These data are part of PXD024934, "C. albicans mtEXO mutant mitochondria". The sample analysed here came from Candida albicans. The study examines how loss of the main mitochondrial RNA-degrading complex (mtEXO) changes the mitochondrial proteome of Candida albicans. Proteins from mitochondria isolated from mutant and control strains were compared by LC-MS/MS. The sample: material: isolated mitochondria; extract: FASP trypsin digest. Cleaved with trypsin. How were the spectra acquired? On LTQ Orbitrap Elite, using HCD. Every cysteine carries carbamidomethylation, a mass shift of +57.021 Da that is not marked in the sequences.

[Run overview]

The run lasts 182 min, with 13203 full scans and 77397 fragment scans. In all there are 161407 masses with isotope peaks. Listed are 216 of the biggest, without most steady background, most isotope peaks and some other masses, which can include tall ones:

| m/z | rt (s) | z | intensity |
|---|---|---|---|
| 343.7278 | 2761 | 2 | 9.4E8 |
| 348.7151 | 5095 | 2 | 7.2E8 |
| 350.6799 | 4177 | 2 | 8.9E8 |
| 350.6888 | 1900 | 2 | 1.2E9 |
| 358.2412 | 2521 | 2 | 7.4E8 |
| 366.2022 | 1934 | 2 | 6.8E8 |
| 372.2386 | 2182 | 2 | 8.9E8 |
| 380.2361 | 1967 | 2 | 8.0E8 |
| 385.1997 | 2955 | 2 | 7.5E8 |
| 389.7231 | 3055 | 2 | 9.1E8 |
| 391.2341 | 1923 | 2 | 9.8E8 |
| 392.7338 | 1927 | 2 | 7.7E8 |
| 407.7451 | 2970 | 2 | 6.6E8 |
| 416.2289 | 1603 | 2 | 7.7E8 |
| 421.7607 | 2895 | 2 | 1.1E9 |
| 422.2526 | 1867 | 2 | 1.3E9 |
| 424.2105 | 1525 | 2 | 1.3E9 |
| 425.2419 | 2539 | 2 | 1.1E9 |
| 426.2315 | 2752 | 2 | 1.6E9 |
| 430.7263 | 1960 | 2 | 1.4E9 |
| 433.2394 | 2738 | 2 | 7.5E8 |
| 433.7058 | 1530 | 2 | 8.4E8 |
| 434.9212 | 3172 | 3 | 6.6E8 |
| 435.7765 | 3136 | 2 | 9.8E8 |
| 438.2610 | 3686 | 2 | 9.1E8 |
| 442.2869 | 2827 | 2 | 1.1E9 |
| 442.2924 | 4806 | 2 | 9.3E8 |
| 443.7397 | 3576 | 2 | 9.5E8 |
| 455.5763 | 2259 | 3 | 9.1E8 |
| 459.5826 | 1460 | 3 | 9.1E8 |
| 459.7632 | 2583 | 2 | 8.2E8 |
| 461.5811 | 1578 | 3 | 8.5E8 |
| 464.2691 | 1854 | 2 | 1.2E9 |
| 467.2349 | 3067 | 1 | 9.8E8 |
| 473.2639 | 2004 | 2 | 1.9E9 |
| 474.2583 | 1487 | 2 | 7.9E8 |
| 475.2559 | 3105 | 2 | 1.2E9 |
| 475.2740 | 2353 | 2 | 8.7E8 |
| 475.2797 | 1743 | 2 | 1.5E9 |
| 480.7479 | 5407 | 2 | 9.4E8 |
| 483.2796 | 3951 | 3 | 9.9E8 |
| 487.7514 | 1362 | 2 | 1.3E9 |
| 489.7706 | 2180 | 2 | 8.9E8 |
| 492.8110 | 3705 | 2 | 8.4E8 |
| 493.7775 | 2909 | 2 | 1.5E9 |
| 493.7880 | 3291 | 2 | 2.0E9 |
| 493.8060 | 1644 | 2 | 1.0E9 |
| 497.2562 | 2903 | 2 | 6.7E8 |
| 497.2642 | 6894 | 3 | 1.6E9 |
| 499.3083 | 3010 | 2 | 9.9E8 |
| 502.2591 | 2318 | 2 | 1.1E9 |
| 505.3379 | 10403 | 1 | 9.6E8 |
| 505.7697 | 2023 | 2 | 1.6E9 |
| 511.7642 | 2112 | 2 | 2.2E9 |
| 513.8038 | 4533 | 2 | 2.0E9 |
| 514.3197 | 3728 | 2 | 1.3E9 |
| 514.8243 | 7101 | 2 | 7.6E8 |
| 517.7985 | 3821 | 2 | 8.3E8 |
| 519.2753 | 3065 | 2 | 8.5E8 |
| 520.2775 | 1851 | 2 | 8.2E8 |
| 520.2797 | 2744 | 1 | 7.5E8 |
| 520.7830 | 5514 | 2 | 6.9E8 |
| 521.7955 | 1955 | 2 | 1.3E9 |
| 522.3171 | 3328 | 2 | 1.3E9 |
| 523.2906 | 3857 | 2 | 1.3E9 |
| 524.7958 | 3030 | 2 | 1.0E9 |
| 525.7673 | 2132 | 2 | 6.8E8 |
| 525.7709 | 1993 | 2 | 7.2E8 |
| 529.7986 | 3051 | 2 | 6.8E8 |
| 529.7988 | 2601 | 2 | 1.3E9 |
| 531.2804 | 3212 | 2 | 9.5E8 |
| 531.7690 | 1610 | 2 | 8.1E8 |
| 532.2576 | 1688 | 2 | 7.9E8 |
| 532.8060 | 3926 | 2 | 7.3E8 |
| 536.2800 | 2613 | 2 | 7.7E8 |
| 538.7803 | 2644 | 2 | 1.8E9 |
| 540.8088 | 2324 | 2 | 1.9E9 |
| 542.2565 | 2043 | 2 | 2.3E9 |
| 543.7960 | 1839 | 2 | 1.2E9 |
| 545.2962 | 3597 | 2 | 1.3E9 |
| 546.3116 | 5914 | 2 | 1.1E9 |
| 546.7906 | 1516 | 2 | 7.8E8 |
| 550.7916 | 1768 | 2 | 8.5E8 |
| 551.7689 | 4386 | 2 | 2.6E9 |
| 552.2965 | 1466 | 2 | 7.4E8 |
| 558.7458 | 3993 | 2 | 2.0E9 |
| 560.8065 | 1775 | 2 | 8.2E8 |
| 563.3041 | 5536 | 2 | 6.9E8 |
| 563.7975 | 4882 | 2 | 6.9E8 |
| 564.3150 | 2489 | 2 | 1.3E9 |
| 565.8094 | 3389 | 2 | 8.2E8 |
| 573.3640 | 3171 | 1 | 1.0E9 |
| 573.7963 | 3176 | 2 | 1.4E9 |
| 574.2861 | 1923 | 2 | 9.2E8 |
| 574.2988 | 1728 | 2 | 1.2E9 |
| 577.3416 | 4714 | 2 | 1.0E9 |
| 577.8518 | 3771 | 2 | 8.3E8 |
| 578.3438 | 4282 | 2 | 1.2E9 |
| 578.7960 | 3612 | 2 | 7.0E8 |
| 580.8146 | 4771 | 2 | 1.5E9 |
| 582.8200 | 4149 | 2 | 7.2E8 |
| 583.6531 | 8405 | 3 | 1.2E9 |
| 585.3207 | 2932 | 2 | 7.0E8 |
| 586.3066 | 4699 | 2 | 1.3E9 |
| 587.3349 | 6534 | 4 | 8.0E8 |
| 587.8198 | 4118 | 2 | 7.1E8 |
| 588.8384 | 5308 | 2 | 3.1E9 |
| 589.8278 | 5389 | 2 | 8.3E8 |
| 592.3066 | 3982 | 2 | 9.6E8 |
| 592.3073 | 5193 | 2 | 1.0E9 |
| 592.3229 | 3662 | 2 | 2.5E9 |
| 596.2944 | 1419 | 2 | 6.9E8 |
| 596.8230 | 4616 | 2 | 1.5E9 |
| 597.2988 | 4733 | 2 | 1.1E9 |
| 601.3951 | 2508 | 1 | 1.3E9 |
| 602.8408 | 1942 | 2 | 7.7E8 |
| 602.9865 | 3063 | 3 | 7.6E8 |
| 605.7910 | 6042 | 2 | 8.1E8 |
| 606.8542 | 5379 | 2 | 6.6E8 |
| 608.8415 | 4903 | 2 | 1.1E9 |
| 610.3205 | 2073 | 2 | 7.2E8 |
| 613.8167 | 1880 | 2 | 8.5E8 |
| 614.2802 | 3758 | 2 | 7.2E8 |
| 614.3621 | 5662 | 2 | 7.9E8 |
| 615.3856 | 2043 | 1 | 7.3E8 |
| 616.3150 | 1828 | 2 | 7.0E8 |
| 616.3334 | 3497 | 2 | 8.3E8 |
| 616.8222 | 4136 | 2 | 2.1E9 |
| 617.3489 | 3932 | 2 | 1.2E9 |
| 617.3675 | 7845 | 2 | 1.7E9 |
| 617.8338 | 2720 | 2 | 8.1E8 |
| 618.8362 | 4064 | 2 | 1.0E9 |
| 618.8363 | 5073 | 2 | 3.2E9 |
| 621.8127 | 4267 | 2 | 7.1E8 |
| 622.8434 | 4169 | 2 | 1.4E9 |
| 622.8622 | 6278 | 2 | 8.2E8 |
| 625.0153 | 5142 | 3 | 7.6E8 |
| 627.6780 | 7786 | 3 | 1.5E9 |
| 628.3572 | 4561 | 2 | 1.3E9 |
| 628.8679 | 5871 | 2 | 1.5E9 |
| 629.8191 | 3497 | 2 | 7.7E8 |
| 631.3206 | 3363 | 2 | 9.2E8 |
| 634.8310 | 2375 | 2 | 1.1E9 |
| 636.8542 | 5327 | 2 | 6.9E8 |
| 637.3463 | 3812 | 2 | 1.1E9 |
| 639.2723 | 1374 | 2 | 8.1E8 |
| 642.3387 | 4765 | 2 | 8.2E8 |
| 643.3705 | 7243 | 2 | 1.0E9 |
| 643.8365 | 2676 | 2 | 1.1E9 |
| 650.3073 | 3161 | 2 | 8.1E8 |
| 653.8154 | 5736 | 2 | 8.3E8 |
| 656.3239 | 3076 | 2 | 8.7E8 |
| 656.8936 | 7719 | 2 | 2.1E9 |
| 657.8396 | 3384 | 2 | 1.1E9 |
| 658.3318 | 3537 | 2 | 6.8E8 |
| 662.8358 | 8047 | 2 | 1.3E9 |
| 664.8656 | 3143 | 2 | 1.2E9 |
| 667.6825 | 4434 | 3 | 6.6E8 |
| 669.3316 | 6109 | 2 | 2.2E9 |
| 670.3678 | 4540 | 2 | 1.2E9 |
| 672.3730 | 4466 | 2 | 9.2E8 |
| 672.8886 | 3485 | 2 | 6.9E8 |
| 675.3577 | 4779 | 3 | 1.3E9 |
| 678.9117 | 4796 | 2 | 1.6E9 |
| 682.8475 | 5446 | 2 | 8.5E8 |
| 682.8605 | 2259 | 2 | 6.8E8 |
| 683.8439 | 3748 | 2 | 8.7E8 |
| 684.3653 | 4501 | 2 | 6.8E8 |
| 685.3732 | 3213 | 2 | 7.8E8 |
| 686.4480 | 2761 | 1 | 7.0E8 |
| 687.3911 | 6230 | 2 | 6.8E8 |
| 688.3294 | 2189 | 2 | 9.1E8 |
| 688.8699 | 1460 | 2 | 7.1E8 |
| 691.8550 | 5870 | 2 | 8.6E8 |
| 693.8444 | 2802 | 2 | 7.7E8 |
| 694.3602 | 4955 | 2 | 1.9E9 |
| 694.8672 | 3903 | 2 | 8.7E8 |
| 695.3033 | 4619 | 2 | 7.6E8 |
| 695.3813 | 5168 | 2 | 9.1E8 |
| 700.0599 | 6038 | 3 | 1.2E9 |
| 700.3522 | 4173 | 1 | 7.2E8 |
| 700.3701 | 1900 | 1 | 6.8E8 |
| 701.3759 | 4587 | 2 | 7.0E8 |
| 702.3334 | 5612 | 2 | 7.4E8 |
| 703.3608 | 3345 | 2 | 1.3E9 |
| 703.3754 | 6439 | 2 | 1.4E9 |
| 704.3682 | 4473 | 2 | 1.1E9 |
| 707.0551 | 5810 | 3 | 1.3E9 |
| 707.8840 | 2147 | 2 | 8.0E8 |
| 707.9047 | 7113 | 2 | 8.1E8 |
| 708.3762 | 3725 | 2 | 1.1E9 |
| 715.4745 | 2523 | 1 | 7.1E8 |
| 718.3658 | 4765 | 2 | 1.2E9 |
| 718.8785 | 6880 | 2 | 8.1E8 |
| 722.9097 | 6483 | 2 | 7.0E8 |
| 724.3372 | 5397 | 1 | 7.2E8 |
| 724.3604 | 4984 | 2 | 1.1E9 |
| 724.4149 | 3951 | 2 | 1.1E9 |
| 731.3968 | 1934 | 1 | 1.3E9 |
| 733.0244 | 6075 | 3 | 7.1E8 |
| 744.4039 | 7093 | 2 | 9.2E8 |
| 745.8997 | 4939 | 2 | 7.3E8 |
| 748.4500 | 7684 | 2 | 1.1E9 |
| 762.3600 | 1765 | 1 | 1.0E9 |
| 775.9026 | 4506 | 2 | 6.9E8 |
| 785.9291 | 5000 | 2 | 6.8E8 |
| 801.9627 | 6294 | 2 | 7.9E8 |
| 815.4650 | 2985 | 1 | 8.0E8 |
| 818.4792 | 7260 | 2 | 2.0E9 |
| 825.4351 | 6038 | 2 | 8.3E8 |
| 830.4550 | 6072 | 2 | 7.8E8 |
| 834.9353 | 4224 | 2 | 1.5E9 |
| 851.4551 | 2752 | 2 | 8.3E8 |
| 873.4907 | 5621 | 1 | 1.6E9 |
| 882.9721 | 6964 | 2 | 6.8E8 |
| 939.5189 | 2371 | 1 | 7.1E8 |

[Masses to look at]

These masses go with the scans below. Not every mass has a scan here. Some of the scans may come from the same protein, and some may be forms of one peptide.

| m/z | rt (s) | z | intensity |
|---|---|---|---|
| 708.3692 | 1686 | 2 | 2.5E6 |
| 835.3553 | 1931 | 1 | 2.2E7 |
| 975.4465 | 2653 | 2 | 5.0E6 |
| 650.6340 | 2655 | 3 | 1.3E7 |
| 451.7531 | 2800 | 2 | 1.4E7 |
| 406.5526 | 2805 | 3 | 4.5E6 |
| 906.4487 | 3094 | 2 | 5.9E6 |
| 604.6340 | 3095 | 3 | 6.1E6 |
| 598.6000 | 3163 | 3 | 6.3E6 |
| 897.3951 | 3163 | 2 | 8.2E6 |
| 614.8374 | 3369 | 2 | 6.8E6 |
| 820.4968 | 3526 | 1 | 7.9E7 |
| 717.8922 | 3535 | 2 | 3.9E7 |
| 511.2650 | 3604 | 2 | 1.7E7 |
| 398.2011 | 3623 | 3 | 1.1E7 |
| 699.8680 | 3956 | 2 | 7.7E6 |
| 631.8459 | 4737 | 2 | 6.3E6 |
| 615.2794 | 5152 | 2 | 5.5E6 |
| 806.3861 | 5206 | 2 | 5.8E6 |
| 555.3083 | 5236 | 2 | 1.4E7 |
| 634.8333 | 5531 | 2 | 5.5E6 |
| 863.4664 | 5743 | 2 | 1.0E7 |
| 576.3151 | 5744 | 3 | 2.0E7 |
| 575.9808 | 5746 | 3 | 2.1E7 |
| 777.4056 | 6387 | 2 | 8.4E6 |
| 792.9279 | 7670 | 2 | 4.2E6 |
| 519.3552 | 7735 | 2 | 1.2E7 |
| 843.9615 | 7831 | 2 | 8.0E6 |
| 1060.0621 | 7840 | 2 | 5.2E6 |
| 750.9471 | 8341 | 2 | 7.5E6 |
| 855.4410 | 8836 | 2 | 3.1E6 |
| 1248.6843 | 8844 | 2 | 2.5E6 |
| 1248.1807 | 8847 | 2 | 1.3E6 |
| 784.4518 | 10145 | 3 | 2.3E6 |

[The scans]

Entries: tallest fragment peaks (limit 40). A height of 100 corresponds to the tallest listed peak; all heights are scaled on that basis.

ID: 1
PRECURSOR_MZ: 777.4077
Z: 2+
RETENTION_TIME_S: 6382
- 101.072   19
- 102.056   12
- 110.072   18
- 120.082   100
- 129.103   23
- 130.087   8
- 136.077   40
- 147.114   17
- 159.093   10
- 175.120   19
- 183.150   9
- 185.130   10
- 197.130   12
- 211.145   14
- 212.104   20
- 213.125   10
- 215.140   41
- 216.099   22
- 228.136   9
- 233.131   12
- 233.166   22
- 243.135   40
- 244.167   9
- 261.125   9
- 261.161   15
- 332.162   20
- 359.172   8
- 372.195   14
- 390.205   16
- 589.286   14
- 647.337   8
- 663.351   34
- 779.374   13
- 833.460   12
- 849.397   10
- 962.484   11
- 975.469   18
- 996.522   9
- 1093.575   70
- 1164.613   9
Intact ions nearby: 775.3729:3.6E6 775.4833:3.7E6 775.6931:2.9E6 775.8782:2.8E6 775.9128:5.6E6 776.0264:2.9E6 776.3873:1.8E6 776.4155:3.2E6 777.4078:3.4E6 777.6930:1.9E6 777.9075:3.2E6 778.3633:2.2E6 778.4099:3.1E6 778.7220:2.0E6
Leading candidate: EIFAPYAVPVYER, very strong, 99%
Labelled peaks: 175.120 y1 | 663.351 y5 | 833.460 y7 | 996.522 y8 | 1093.575 y9 | 1164.613 y10 | 243.135 b2 | 390.205 b3 | 647.337 y11-H2O²⁺ | 372.195 b3-H2O | 102.056 a1 | 215.140 a2 | 197.130 int VP | 233.131 int PY-CO | 233.166 int IF-CO | 261.125 int PY | 261.161 int IF | 332.162 int APY | 120.082 immonium F | 136.077 immonium Y

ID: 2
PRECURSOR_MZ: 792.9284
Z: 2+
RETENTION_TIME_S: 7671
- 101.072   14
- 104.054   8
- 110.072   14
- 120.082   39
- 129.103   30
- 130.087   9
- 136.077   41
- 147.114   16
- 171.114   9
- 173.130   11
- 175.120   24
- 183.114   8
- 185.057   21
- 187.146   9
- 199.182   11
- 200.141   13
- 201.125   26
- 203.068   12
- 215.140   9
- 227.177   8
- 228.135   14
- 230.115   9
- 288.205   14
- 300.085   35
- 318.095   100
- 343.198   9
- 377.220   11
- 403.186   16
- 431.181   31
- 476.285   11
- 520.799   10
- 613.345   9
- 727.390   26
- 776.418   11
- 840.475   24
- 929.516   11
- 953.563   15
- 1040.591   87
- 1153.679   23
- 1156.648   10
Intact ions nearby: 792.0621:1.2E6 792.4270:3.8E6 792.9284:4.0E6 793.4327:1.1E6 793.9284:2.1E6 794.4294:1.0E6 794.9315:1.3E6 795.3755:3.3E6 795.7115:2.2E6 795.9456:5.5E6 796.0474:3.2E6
Leading candidate: DSDLISLLNHVTTR selected as M+1, very strong, 99%
Labelled peaks: 175.120 y1 | 377.220 y3 | 476.285 y4 | 613.345 y5 | 727.390 y6 | 840.475 y7 | 953.563 y8 | 1040.591 y9 | 520.799 y9²⁺ | 1153.679 y10 | 203.068 b2 | 318.095 b3 | 431.181 b4 | 185.057 b2-H2O | 300.085 b3-H2O | 403.186 a4 | 173.130 int IS-CO | 183.114 int IS-H2O | 199.182 int LI-CO | 200.141 int LN-CO | 201.125 int IS | 227.177 int LI | 228.135 int LN | 110.072 immonium H

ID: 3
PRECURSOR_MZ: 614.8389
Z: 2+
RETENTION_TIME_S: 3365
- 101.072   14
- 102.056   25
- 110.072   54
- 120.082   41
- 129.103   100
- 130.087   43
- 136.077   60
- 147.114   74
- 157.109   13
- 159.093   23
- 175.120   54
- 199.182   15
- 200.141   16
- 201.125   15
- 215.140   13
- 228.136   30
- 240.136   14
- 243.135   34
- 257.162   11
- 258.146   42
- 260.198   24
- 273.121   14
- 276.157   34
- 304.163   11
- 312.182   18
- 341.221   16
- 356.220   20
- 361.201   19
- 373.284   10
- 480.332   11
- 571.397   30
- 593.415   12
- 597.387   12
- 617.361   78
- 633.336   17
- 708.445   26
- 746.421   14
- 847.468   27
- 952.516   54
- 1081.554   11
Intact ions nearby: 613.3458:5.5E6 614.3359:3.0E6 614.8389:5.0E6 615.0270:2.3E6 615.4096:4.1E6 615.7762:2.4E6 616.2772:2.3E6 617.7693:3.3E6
Leading candidate: RIPLIDEDEK selected as M+1, very strong, 99%
Labelled peaks: 147.114 y1 | 276.157 y2 | 480.332 b4 | 593.415 b5 | 708.445 b6 | 952.516 b8 | 1081.554 b9 | 129.103 y1-H2O | 130.087 y1-NH3 | 258.146 y2-H2O | 102.056 immonium E

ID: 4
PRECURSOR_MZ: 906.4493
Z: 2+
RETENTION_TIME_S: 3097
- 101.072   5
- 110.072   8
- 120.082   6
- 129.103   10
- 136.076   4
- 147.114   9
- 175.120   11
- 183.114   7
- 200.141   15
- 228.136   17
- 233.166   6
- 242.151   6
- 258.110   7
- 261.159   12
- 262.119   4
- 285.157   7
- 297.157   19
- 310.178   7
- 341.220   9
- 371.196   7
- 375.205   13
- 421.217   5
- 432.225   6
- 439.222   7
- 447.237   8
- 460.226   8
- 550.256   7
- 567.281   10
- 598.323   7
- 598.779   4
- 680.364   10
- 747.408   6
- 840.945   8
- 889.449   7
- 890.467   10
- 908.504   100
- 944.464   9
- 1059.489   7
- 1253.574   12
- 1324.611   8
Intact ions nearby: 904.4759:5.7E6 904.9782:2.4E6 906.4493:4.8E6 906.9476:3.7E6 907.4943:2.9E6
Leading candidate: IFNLAGHDGQQNNEVR, very strong, 99%
Labelled peaks: 175.120 y1 | 944.464 y8 | 1059.489 y9 | 598.779 y10²⁺ | 1253.574 y11 | 1324.611 y12 | 261.159 b2 | 375.205 b3 | 233.166 a2 | 242.151 int LAG | 101.072 immonium Q | 110.072 immonium H | 120.082 immonium F

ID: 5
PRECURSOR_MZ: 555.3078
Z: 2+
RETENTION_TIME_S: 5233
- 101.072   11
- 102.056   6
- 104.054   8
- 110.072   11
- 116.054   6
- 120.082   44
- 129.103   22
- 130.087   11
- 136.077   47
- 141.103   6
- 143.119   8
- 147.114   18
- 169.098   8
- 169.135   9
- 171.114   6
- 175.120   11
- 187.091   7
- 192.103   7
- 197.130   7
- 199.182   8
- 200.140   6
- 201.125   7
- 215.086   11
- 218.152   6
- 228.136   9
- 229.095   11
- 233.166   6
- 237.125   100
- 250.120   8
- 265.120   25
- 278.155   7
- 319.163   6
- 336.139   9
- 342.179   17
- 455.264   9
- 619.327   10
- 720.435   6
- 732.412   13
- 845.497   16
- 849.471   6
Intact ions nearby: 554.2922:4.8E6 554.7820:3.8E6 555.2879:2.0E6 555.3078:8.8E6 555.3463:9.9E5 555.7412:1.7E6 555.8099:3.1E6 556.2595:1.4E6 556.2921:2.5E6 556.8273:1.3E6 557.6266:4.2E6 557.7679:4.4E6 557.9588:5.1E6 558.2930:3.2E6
Leading candidate: TYLINNIMK, very strong, 99%
Labelled peaks: 147.114 y1 | 278.155 y2 | 619.327 y5 | 732.412 y6 | 845.497 y7 | 265.120 b2 | 129.103 y1-H2O | 130.087 y1-NH3 | 237.125 a2 | 200.140 int IN-CO | 228.136 int IN | 229.095 int NN | 342.179 int INN | 455.264 int LINN | 104.054 immonium M | 136.077 immonium Y

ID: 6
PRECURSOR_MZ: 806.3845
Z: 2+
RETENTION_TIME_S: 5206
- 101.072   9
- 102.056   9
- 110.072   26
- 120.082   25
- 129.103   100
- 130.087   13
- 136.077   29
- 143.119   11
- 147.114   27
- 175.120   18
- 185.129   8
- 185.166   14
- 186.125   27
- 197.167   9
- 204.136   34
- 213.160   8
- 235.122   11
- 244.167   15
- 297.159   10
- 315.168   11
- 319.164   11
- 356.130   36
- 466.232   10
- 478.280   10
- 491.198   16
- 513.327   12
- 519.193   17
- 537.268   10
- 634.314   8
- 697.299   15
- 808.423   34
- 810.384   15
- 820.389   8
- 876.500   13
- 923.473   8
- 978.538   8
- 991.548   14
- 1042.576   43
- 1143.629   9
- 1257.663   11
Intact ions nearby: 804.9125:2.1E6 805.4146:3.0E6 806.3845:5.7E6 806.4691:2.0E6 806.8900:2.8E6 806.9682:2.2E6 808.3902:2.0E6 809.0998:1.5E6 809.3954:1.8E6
Leading candidate: GKENEMLLCAFDGK, very strong, 99%
Labelled peaks: 147.114 y1 | 204.136 y2 | 319.164 y3 | 466.232 y4 | 537.268 y5 | 697.299 y6 | 810.384 y7 | 923.473 y8 | 186.125 b2 | 315.168 b3 | 129.103 y1-H2O | 130.087 y1-NH3 | 297.159 b3-H2O | 102.056 immonium E | 120.082 immonium F

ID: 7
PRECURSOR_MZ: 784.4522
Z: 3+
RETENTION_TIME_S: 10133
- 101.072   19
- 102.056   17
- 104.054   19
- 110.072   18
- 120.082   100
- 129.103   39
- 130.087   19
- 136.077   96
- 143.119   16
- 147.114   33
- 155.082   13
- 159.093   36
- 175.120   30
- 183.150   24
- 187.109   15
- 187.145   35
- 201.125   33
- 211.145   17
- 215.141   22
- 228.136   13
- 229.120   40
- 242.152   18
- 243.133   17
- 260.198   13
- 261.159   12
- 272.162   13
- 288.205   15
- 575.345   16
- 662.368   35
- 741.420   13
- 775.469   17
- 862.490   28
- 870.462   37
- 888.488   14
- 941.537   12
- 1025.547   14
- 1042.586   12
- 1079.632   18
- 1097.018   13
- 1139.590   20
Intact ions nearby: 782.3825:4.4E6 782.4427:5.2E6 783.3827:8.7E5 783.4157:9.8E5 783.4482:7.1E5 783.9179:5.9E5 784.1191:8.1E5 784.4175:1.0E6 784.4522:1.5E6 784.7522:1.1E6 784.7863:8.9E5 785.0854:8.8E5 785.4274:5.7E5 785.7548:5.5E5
Leading candidate: KLEQEIEPPIGPLALVFTDIK selected as M+1, weak, 60%
Labelled peaks: 147.114 y1 | 260.198 y2 | 741.420 b6 | 870.462 b7 | 129.103 y1-H2O | 130.087 y1-NH3 | 101.072 immonium Q | 102.056 immonium E | 120.082 immonium F

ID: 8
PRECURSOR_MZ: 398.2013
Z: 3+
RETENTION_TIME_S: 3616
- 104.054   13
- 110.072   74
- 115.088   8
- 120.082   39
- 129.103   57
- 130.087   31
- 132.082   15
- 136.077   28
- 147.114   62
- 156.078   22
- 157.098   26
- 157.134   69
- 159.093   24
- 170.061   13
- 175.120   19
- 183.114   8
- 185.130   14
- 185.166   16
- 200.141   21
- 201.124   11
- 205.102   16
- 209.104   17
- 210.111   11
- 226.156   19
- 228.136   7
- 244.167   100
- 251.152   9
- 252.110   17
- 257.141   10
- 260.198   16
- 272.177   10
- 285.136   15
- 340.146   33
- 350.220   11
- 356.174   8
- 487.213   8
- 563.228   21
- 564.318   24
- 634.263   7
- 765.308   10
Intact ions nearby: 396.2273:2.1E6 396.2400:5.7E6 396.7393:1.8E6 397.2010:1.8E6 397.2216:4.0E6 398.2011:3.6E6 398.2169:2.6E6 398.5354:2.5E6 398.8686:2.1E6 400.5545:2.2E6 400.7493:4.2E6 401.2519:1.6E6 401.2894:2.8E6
Leading candidate: TCETQLEAIK, very weak, 35% / LEFDESIDPK, very weak, 10%
More than one sequence is compatible with the scan.
Labelled peaks, taking the likeliest candidate: 147.114 y1 | 260.198 y2 | 129.103 y1-H2O | 130.087 y1-NH3

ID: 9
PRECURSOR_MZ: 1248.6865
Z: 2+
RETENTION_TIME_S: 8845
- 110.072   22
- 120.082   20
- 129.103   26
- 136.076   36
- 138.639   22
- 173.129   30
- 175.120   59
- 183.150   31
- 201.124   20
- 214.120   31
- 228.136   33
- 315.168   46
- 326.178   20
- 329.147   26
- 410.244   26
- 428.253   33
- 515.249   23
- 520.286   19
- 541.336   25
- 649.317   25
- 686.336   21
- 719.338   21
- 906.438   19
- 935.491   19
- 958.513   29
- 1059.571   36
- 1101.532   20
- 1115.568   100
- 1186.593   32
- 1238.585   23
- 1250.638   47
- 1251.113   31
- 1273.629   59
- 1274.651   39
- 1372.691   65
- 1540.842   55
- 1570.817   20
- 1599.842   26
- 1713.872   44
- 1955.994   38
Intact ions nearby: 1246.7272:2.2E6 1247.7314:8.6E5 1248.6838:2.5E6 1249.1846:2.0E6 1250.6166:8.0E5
Leading candidate: SLNILLQNNIVSAPLWNNQTSR selected as M+1, moderate, 80% / SLNILLQ(deam)NNIVSAPLWNNQTSR, very weak, 15%
Deamidation and a 13C precursor both add about 1 Da.
Labelled peaks, taking the likeliest candidate: 175.120 y1 | 719.338 y6 | 1115.568 y9 | 1186.593 y10 | 1273.629 y11 | 1372.691 y12 | 1599.842 y14 | 1713.872 y15 | 201.124 b2 | 315.168 b3 | 428.253 b4 | 541.336 b5 | 410.244 b4-H2O | 173.129 a2 | 228.136 int LN

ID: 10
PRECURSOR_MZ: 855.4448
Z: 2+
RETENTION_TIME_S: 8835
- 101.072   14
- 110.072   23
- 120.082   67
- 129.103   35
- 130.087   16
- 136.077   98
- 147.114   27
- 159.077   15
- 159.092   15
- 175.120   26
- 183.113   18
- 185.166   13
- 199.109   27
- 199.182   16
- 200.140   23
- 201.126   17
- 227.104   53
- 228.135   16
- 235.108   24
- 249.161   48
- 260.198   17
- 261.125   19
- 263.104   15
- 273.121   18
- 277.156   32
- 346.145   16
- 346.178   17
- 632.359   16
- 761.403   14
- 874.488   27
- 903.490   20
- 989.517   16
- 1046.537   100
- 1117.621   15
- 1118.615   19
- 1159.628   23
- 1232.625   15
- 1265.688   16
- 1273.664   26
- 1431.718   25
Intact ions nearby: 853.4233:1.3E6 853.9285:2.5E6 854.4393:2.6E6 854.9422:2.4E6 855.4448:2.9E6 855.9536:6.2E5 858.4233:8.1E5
Leading candidate: LYSANIGDIEALLCR selected as M+2, very strong, 99%
Labelled peaks: 175.120 y1 | 632.359 y5 | 761.403 y6 | 874.488 y7 | 989.517 y8 | 1046.537 y9 | 1159.628 y10 | 1273.664 y11 | 277.156 b2 | 346.178 b3-H2O | 249.161 a2 | 159.077 int SA | 200.140 int NI-CO | 228.135 int NI | 273.121 int SAN | 136.077 immonium Y

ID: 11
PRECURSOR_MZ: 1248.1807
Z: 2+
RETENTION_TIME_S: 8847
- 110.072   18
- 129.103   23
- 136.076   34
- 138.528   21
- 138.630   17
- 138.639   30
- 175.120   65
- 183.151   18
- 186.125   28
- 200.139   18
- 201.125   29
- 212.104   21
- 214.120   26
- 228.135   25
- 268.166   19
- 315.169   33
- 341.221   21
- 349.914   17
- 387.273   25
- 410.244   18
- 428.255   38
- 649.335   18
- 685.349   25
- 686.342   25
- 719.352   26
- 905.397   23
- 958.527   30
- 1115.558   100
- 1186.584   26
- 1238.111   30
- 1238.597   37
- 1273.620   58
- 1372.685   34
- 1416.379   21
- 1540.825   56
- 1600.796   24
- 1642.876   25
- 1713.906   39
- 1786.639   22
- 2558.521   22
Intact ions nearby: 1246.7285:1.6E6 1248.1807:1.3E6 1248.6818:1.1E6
Leading candidate: SLNILLQNNIVSAPLWNNQTSR, strong, 90%
Labelled peaks: 175.120 y1 | 719.352 y6 | 1115.558 y9 | 1186.584 y10 | 1273.620 y11 | 1372.685 y12 | 1713.906 y15 | 201.125 b2 | 315.169 b3 | 428.255 b4 | 410.244 b4-H2O | 341.221 int LNI

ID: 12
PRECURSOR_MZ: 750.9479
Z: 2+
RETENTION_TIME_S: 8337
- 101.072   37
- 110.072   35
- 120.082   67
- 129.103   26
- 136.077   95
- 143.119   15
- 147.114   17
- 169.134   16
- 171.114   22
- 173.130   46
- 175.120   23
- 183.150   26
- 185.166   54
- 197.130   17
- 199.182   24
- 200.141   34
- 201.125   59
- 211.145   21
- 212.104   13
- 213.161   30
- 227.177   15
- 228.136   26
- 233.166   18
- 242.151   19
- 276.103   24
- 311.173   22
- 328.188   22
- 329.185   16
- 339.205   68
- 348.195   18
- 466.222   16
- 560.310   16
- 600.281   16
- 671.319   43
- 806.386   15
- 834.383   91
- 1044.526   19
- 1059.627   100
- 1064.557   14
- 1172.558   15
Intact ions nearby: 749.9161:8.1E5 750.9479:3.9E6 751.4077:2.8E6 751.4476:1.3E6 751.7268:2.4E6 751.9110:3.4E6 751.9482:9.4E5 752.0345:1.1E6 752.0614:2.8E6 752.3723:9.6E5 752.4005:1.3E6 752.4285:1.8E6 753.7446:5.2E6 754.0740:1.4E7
Leading candidate: VAGTLPVEIIYGLR, strong, 90%
Labelled peaks: 175.120 y1 | 1059.627 y9 | 171.114 b2 | 228.136 b3 | 329.185 b4 | 311.173 b4-H2O | 143.119 a2 | 200.141 a3 | 136.077 immonium Y

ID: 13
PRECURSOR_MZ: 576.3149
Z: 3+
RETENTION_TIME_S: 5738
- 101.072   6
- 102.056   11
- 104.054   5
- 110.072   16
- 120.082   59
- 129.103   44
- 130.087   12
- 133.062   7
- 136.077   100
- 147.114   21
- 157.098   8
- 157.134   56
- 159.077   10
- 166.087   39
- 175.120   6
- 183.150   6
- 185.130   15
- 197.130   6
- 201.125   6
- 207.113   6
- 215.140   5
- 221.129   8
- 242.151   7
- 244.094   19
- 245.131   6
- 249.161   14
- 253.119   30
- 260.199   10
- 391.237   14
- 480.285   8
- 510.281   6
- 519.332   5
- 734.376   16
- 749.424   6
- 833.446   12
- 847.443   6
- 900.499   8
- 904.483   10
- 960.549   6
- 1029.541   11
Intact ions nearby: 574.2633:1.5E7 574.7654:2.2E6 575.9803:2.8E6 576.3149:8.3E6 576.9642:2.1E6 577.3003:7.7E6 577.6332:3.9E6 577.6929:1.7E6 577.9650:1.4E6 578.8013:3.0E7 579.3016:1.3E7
Leading candidate: AIGVDQIETASIHPFK selected as M+1, strong, 90%
Labelled peaks: 147.114 y1 | 391.237 y3 | 900.499 y8 | 1029.541 y9 | 185.130 b2 | 242.151 b3 | 129.103 y1-H2O | 130.087 y1-NH3 | 510.281 y4-H2O | 734.376 y13-NH3²⁺ | 157.134 a2 | 101.072 immonium Q | 102.056 immonium E | 110.072 immonium H | 120.082 immonium F

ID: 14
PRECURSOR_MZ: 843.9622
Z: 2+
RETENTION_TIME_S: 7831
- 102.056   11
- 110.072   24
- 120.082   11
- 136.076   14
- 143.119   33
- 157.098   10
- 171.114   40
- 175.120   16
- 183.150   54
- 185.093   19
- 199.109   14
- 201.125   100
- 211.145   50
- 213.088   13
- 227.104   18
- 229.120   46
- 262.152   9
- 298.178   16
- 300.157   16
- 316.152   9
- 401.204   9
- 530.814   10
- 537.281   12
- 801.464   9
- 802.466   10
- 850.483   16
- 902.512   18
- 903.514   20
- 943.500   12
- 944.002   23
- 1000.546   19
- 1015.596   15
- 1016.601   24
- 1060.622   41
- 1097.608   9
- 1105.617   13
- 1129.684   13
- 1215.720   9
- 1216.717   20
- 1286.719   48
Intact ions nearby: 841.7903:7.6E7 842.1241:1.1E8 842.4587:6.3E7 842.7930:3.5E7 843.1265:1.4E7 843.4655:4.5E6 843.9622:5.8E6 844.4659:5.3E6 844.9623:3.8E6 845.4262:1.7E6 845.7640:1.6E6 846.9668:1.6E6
Leading candidate: GLETPEPITLVFTNR, very strong, 99%
Labelled peaks: 175.120 y1 | 537.281 y4 | 850.483 y7 | 1060.622 y9 | 530.814 y9²⁺ | 1286.719 y11 | 171.114 b2 | 300.157 b3 | 401.204 b4 | 143.119 a2 | 102.056 immonium E | 120.082 immonium F

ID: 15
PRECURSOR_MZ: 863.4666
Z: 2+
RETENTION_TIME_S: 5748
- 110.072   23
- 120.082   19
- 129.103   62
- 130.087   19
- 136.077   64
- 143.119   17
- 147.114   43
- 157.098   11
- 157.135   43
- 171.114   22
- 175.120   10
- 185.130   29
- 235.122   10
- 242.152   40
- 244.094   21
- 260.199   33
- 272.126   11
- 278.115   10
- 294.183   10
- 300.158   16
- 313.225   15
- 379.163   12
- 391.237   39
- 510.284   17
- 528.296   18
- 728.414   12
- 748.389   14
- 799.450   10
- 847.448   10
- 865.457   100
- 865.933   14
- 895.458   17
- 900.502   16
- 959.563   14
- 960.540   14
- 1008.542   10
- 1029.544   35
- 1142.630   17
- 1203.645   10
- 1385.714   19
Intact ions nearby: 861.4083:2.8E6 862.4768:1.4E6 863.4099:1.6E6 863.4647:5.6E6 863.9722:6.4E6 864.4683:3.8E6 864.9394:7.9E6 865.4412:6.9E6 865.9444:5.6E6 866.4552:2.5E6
Leading candidate: AIGVDQIETASIHPFK, very strong, 99%
Labelled peaks: 147.114 y1 | 294.183 y2 | 391.237 y3 | 528.296 y4 | 728.414 y6 | 799.450 y7 | 900.502 y8 | 1029.544 y9 | 1142.630 y10 | 1385.714 y12 | 185.130 b2 | 242.152 b3 | 129.103 y1-H2O | 130.087 y1-NH3 | 510.284 y4-H2O | 157.135 a2 | 143.119 int IG-CO | 157.098 int GV | 171.114 int IG | 235.122 int HP | 244.094 int DQ | 272.126 int GVD | 110.072 immonium H | 120.082 immonium F

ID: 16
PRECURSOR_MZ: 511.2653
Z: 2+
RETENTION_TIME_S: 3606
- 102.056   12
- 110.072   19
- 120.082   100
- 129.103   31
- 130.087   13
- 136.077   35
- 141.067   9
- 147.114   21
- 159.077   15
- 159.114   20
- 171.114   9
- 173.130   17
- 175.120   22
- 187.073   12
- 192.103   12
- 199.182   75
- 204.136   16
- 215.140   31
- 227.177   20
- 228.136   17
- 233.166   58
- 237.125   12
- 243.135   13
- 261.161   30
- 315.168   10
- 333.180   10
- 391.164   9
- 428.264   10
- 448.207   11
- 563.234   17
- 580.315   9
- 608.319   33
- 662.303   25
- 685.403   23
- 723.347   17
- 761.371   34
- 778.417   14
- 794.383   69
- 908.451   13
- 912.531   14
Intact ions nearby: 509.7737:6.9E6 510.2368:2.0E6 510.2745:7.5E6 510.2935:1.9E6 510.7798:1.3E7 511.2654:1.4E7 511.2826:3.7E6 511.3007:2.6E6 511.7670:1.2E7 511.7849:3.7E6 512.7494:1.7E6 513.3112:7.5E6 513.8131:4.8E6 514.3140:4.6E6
Leading candidate: LFVVDDEGK, very strong, 99%
Labelled peaks: 147.114 y1 | 204.136 y2 | 333.180 y3 | 448.207 y4 | 563.234 y5 | 662.303 y6 | 761.371 y7 | 908.451 y8 | 261.161 b2 | 129.103 y1-H2O | 130.087 y1-NH3 | 315.168 y3-H2O | 233.166 a2 | 102.056 immonium E | 120.082 immonium F

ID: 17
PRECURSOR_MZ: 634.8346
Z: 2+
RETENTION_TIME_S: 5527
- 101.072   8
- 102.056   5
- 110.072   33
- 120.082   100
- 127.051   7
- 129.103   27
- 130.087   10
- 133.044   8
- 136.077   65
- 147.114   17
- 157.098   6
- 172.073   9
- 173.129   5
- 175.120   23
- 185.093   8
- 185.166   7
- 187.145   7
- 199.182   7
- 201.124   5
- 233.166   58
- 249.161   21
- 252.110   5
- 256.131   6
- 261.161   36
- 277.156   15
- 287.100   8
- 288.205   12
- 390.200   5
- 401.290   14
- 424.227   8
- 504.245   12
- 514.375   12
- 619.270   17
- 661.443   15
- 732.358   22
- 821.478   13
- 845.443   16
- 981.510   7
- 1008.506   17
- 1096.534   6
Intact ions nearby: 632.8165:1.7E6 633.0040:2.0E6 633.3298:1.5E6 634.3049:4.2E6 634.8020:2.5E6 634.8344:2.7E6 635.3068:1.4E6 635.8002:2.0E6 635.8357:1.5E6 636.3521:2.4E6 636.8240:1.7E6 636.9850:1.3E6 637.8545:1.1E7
Leading candidate: FLYLIDNNEK, very strong, 99%
Labelled peaks: 147.114 y1 | 390.200 y3 | 504.245 y4 | 619.270 y5 | 732.358 y6 | 845.443 y7 | 1008.506 y8 | 261.161 b2 | 424.227 b3 | 129.103 y1-H2O | 130.087 y1-NH3 | 233.166 a2 | 249.161 int LY-CO | 277.156 int LY | 102.056 immonium E | 120.082 immonium F | 136.077 immonium Y
Probable second peptide in the scan: GNDCCFIILR (2+), giving 172.073 b2 | 175.120 y1 | 287.100 b3 | 288.205 y2 | 401.290 y3 | 514.375 y4 | 661.443 y5 | 821.478 y6 | 981.510 y7 | 1096.534 y8

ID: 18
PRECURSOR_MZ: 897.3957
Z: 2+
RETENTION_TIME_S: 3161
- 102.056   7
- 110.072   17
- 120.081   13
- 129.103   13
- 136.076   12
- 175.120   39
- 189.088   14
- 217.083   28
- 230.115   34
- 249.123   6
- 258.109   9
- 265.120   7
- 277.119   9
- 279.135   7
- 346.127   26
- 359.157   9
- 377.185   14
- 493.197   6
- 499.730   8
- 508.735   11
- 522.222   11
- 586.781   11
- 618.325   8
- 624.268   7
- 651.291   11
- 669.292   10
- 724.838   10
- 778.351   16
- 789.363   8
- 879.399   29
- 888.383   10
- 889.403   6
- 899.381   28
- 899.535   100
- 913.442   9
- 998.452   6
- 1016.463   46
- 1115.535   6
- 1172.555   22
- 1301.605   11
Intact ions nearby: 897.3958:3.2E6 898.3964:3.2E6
Leading candidate: SEEFEGVHTCTLNDR, very strong, 99%
Labelled peaks: 175.120 y1 | 618.325 y5 | 778.351 y6 | 879.399 y7 | 1016.463 y8 | 508.735 y8²⁺ | 1115.535 y9 | 1172.555 y10 | 586.781 y10²⁺ | 1301.605 y11 | 724.838 y12²⁺ | 789.363 y13²⁺ | 217.083 b2 | 346.127 b3 | 493.197 b4 | 998.452 y8-H2O | 499.730 y8-H2O²⁺ | 189.088 a2 | 888.383 p-H2O²⁺ | 249.123 int EF-CO | 277.119 int EF | 102.056 immonium E | 110.072 immonium H | 120.081 immonium F

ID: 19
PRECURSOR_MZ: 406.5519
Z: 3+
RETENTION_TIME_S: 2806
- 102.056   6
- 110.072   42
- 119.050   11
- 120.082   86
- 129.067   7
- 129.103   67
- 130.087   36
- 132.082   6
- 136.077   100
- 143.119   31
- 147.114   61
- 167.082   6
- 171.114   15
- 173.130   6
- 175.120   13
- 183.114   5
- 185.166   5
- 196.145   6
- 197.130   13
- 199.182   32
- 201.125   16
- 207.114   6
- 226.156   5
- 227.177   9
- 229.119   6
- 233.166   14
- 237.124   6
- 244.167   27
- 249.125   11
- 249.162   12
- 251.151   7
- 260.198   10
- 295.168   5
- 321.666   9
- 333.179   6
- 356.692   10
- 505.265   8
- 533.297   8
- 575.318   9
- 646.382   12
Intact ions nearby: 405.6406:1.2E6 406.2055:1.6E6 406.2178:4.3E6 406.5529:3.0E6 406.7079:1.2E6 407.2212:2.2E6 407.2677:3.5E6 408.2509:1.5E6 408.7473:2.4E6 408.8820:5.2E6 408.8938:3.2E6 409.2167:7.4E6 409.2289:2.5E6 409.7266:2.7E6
Leading candidate: YLDLHSNNLK selected as M+1, moderate, 65%
Labelled peaks: 147.114 y1 | 260.198 y2 | 575.318 y5 | 356.692 y6²⁺ | 505.265 b4 | 321.666 b5²⁺ | 129.103 y1-H2O | 130.087 y1-NH3 | 249.162 a2 | 110.072 immonium H | 136.077 immonium Y

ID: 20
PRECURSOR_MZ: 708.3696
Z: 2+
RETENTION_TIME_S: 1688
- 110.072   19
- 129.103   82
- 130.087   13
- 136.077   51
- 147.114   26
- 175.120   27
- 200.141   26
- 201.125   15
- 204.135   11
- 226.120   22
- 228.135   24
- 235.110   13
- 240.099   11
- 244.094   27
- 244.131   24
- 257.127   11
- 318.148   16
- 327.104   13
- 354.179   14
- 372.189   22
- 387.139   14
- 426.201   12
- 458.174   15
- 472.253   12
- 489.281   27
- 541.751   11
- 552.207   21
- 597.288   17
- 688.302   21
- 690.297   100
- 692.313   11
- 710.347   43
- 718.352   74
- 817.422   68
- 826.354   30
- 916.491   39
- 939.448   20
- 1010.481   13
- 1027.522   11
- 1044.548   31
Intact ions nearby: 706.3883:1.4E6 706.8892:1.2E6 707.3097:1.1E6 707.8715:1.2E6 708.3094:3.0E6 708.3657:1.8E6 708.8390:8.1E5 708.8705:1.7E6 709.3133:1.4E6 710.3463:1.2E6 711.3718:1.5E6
Leading candidate: DKQQVVGGDSNLR, very strong, 99%
Labelled peaks: 175.120 y1 | 489.281 y4 | 718.352 y7 | 817.422 y8 | 916.491 y9 | 1044.548 y10 | 244.131 b2 | 372.189 b3 | 472.253 y4-NH3 | 1027.522 y10-NH3 | 226.120 b2-H2O | 354.179 b3-H2O

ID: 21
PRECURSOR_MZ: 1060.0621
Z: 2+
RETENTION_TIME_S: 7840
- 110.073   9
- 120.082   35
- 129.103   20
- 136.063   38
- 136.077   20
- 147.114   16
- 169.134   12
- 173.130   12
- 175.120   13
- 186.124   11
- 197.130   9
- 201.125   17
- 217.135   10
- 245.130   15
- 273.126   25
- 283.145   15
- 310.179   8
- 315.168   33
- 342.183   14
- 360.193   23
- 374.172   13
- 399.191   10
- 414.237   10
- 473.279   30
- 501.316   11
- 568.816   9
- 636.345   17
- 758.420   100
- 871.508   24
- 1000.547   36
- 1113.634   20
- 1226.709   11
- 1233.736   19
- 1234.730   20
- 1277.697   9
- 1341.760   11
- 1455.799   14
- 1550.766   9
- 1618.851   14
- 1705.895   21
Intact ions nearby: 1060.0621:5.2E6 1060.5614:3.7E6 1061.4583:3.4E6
Leading candidate: SLNVSYNDLIEIPQGTLSR, very strong, 99%
Labelled peaks: 175.120 y1 | 758.420 y7 | 871.508 y8 | 1000.547 y9 | 1113.634 y10 | 1226.709 y11 | 1455.799 y13 | 1618.851 y14 | 1705.895 y15 | 201.125 b2 | 315.168 b3 | 414.237 b4 | 173.130 a2 | 136.077 immonium Y

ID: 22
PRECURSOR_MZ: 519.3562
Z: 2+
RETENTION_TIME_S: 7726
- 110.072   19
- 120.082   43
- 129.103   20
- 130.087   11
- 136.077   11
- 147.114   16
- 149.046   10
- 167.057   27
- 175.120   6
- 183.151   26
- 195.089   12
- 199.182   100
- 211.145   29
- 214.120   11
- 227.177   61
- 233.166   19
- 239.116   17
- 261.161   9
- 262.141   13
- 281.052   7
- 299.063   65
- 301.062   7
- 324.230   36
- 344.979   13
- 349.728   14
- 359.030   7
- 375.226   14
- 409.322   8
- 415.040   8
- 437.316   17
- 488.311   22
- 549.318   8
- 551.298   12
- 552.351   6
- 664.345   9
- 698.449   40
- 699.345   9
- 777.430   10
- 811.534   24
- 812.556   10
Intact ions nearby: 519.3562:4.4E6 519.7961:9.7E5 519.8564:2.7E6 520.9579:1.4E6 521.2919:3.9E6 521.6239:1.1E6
Leading candidate: IILPILLDK, very strong, 99%
Labelled peaks: 147.114 y1 | 262.141 y2 | 375.226 y3 | 488.311 y4 | 698.449 y6 | 349.728 y6²⁺ | 811.534 y7 | 227.177 b2 | 437.316 b4 | 129.103 y1-H2O | 130.087 y1-NH3 | 199.182 a2 | 409.322 a4 | 183.151 int LP-CO | 211.145 int LP | 324.230 int ILP

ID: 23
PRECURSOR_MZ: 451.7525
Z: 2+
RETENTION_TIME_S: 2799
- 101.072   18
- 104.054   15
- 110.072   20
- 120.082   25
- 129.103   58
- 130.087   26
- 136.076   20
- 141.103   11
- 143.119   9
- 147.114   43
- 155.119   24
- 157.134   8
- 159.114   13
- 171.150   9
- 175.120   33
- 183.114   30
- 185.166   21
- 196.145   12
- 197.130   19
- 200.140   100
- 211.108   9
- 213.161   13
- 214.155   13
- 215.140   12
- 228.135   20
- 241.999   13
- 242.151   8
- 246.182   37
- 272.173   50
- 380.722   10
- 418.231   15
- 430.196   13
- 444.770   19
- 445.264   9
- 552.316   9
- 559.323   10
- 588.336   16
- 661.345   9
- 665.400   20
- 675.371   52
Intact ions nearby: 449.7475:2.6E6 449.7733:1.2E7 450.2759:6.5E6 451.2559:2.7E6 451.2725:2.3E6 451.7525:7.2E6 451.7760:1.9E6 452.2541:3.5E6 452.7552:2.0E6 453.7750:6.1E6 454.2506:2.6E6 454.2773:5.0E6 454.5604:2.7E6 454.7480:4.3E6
Leading candidate: NLSGLGDVK, very strong, 99%
Labelled peaks: 147.114 y1 | 246.182 y2 | 418.231 y4 | 588.336 y6 | 675.371 y7 | 228.135 b2 | 129.103 y1-H2O | 130.087 y1-NH3 | 211.108 b2-NH3 | 200.140 a2

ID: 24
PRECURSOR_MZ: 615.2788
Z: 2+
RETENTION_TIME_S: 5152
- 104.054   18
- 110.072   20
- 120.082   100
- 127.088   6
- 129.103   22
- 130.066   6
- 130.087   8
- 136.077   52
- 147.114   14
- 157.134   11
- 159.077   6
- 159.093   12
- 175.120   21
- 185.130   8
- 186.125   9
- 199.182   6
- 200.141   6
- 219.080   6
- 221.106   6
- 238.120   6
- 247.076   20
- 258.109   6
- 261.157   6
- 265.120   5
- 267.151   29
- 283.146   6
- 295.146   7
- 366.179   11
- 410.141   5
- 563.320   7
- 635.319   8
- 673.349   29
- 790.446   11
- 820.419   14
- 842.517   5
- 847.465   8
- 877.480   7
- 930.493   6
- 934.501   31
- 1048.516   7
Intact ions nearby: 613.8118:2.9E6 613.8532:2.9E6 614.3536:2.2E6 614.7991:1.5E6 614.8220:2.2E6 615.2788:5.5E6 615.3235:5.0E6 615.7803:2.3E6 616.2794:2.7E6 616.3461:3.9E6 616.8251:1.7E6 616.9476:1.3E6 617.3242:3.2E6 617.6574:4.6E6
Leading candidate: MDYFGPMVNR, strong, 90%
Labelled peaks: 175.120 y1 | 673.349 y6 | 820.419 y7 | 247.076 b2 | 410.141 b3 | 219.080 a2 | 104.054 immonium M | 120.082 immonium F | 136.077 immonium Y

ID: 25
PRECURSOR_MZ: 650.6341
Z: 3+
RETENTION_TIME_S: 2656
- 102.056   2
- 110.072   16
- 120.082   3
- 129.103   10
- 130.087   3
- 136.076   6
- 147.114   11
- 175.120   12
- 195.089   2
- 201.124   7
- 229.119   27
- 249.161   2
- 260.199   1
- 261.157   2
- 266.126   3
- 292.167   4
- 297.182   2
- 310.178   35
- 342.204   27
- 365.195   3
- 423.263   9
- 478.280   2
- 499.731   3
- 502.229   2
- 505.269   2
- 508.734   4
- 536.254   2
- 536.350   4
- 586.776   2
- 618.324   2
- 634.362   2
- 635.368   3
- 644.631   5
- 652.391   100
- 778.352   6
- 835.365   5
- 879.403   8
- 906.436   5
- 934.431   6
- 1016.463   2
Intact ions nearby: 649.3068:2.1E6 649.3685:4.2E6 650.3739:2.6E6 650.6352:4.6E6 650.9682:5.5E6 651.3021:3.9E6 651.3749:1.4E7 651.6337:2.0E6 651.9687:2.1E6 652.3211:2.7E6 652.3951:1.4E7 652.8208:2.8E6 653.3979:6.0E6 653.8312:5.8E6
Against scan 18, the neutral mass is about 156.10 Da heavier. Recurring here: scan 18's y1, y5, y7, y8 and y8²⁺. Moved by the same mass: that scan's b3 to 502.229 (b4 here).
Leading candidate: RSEEFEGVHTCTLNDR, very strong, 99%
Labelled peaks: 175.120 y1 | 618.324 y5 | 879.403 y7 | 1016.463 y8 | 508.734 y8²⁺ | 502.229 b4 | 835.365 b7 | 934.431 b8 | 536.254 b9²⁺ | 586.776 b10²⁺ | 499.731 y8-H2O²⁺ | 906.436 a8 | 644.631 p-H2O³⁺ | 102.056 immonium E | 110.072 immonium H | 120.082 immonium F

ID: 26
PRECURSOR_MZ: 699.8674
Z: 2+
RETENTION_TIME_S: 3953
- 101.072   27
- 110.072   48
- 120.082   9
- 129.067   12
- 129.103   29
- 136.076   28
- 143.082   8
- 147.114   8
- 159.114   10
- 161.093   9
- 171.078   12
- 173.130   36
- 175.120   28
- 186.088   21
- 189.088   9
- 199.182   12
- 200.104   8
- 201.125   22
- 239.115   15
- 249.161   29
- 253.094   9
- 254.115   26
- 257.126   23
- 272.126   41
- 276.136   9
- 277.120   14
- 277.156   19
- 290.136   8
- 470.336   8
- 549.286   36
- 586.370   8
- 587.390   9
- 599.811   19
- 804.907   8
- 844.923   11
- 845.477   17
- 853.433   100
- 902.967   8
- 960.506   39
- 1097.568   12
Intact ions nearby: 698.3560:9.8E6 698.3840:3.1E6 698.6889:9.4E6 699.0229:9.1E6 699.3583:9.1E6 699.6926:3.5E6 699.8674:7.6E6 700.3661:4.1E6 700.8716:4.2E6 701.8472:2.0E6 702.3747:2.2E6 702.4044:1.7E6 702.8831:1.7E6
Leading candidate: SLTHDEEVLLSR, very strong, 99%
Labelled peaks: 175.120 y1 | 587.390 y5 | 845.477 y7 | 960.506 y8 | 1097.568 y9 | 549.286 y9²⁺ | 599.811 y10²⁺ | 201.125 b2 | 173.130 a2 | 110.072 immonium H

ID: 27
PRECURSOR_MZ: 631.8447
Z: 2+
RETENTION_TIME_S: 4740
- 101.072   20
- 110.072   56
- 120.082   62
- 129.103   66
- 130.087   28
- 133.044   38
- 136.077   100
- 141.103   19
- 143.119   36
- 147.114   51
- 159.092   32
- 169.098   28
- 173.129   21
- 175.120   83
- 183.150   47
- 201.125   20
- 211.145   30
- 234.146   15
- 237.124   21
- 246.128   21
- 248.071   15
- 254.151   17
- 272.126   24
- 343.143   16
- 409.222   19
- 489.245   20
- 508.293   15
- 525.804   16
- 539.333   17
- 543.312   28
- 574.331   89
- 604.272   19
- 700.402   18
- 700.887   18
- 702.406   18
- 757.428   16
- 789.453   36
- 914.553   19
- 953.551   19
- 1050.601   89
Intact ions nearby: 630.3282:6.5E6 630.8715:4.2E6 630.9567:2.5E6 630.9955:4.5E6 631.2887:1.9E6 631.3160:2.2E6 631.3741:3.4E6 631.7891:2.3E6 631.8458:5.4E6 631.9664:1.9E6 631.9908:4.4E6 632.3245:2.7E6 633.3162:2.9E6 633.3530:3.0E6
Leading candidate: ISCLSNLTNLK, strong, 90%
Labelled peaks: 147.114 y1 | 702.406 y6 | 789.453 y7 | 201.125 b2 | 129.103 y1-H2O | 130.087 y1-NH3 | 343.143 b3-H2O | 173.129 a2 | 133.044 immonium C(cam)

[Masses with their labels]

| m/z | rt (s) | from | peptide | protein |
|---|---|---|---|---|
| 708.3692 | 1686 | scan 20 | DKQQVVGGDSNLR | CYR1 |
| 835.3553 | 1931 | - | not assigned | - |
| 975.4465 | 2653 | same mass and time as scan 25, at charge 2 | RSEEFEGVHTCTLNDR | SNF4 |
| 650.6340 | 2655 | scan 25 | RSEEFEGVHTCTLNDR | SNF4 |
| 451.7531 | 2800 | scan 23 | NLSGLGDVK | SNF4 |
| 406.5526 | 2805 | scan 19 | YLDLHSNNLK selected as M+1 (uncertain) | CYR1, if the peptide is right |
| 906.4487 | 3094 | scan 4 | IFNLAGHDGQQNNEVR | Importin N-terminal domain-containing protein (A0A1D8PHD1) |
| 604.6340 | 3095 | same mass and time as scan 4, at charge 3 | IFNLAGHDGQQNNEVR | Importin N-terminal domain-containing protein (A0A1D8PHD1) |
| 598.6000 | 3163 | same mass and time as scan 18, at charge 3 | SEEFEGVHTCTLNDR | SNF4 |
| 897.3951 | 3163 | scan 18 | SEEFEGVHTCTLNDR | SNF4 |
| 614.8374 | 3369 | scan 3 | RIPLIDEDEK selected as M+1 | SNF4 |
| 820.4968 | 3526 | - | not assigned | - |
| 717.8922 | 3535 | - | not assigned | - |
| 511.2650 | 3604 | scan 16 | LFVVDDEGK | SNF4 |
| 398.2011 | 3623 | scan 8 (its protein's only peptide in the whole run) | TCETQLEAIK (only a guess) | DHHA2 domain family protein (A0A8H6BUE4), if the peptide is right (rests on one peptide) |
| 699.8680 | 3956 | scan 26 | SLTHDEEVLLSR | CYR1 |
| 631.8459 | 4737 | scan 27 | ISCLSNLTNLK | CYR1 |
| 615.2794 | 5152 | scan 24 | MDYFGPMVNR | CYR1 |
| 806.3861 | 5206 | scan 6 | GKENEMLLCAFDGK | CYR1 |
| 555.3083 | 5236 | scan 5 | TYLINNIMK | Importin N-terminal domain-containing protein (A0A1D8PHD1) |
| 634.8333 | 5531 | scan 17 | FLYLIDNNEK | Importin N-terminal domain-containing protein (A0A1D8PHD1) |
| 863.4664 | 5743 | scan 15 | AIGVDQIETASIHPFK | SNF4 |
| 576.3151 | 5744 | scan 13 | AIGVDQIETASIHPFK selected as M+1 | SNF4 |
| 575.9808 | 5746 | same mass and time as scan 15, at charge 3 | AIGVDQIETASIHPFK | SNF4 |
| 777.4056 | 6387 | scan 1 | EIFAPYAVPVYER | Importin N-terminal domain-containing protein (A0A1D8PHD1) |
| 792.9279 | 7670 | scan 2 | DSDLISLLNHVTTR selected as M+1 | CYR1 |
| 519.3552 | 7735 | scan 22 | IILPILLDK | Importin N-terminal domain-containing protein (A0A1D8PHD1) |
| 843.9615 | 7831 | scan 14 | GLETPEPITLVFTNR | CYR1 |
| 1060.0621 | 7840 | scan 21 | SLNVSYNDLIEIPQGTLSR | CYR1 |
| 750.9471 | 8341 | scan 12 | VAGTLPVEIIYGLR | CYR1 |
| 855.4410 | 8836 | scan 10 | LYSANIGDIEALLCR selected as M+2 | CYR1 |
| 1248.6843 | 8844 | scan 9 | SLNILLQNNIVSAPLWNNQTSR selected as M+1 (uncertain) | SNF4 |
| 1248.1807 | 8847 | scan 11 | SLNILLQNNIVSAPLWNNQTSR | SNF4 |
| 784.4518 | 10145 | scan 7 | KLEQEIEPPIGPLALVFTDIK selected as M+1 (uncertain) | CYR1, if the peptide is right |

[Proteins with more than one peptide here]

- Scans 1, 4, 5, 17 and 22: 5 peptides of Importin N-terminal domain-containing protein (CAALFM_C205270WA, A0A1D8PHD1). These scans cover residues 103-111, 244-259, 327-335, 644-656 and 852-861 of its 948 residues.
- Scans 2, 6, 10, 12, 14, 20, 21, 24, 26 and 27: 10 peptides of Adenylate cyclase (CYR1, A0A1D8PR83). These scans cover residues 408-419, 509-519, 836-854, 1030-1043, 1140-1154, 1303-1315, 1452-1461, 1539-1553, 1573-1586 and 1627-1640 of its 1690 residues. Scans 7 and 19 may belong here too.
- Scans 3, 9, 11, 13, 15, 16, 18, 23 and 25: 7 peptides of 5'-AMP-activated protein kinase subunit gamma (SNF4, A0A1D8PQA6). These scans cover residues 66-87, 128-143, 159-168, 203-211, 278-293 and 309-317 of its 336 residues.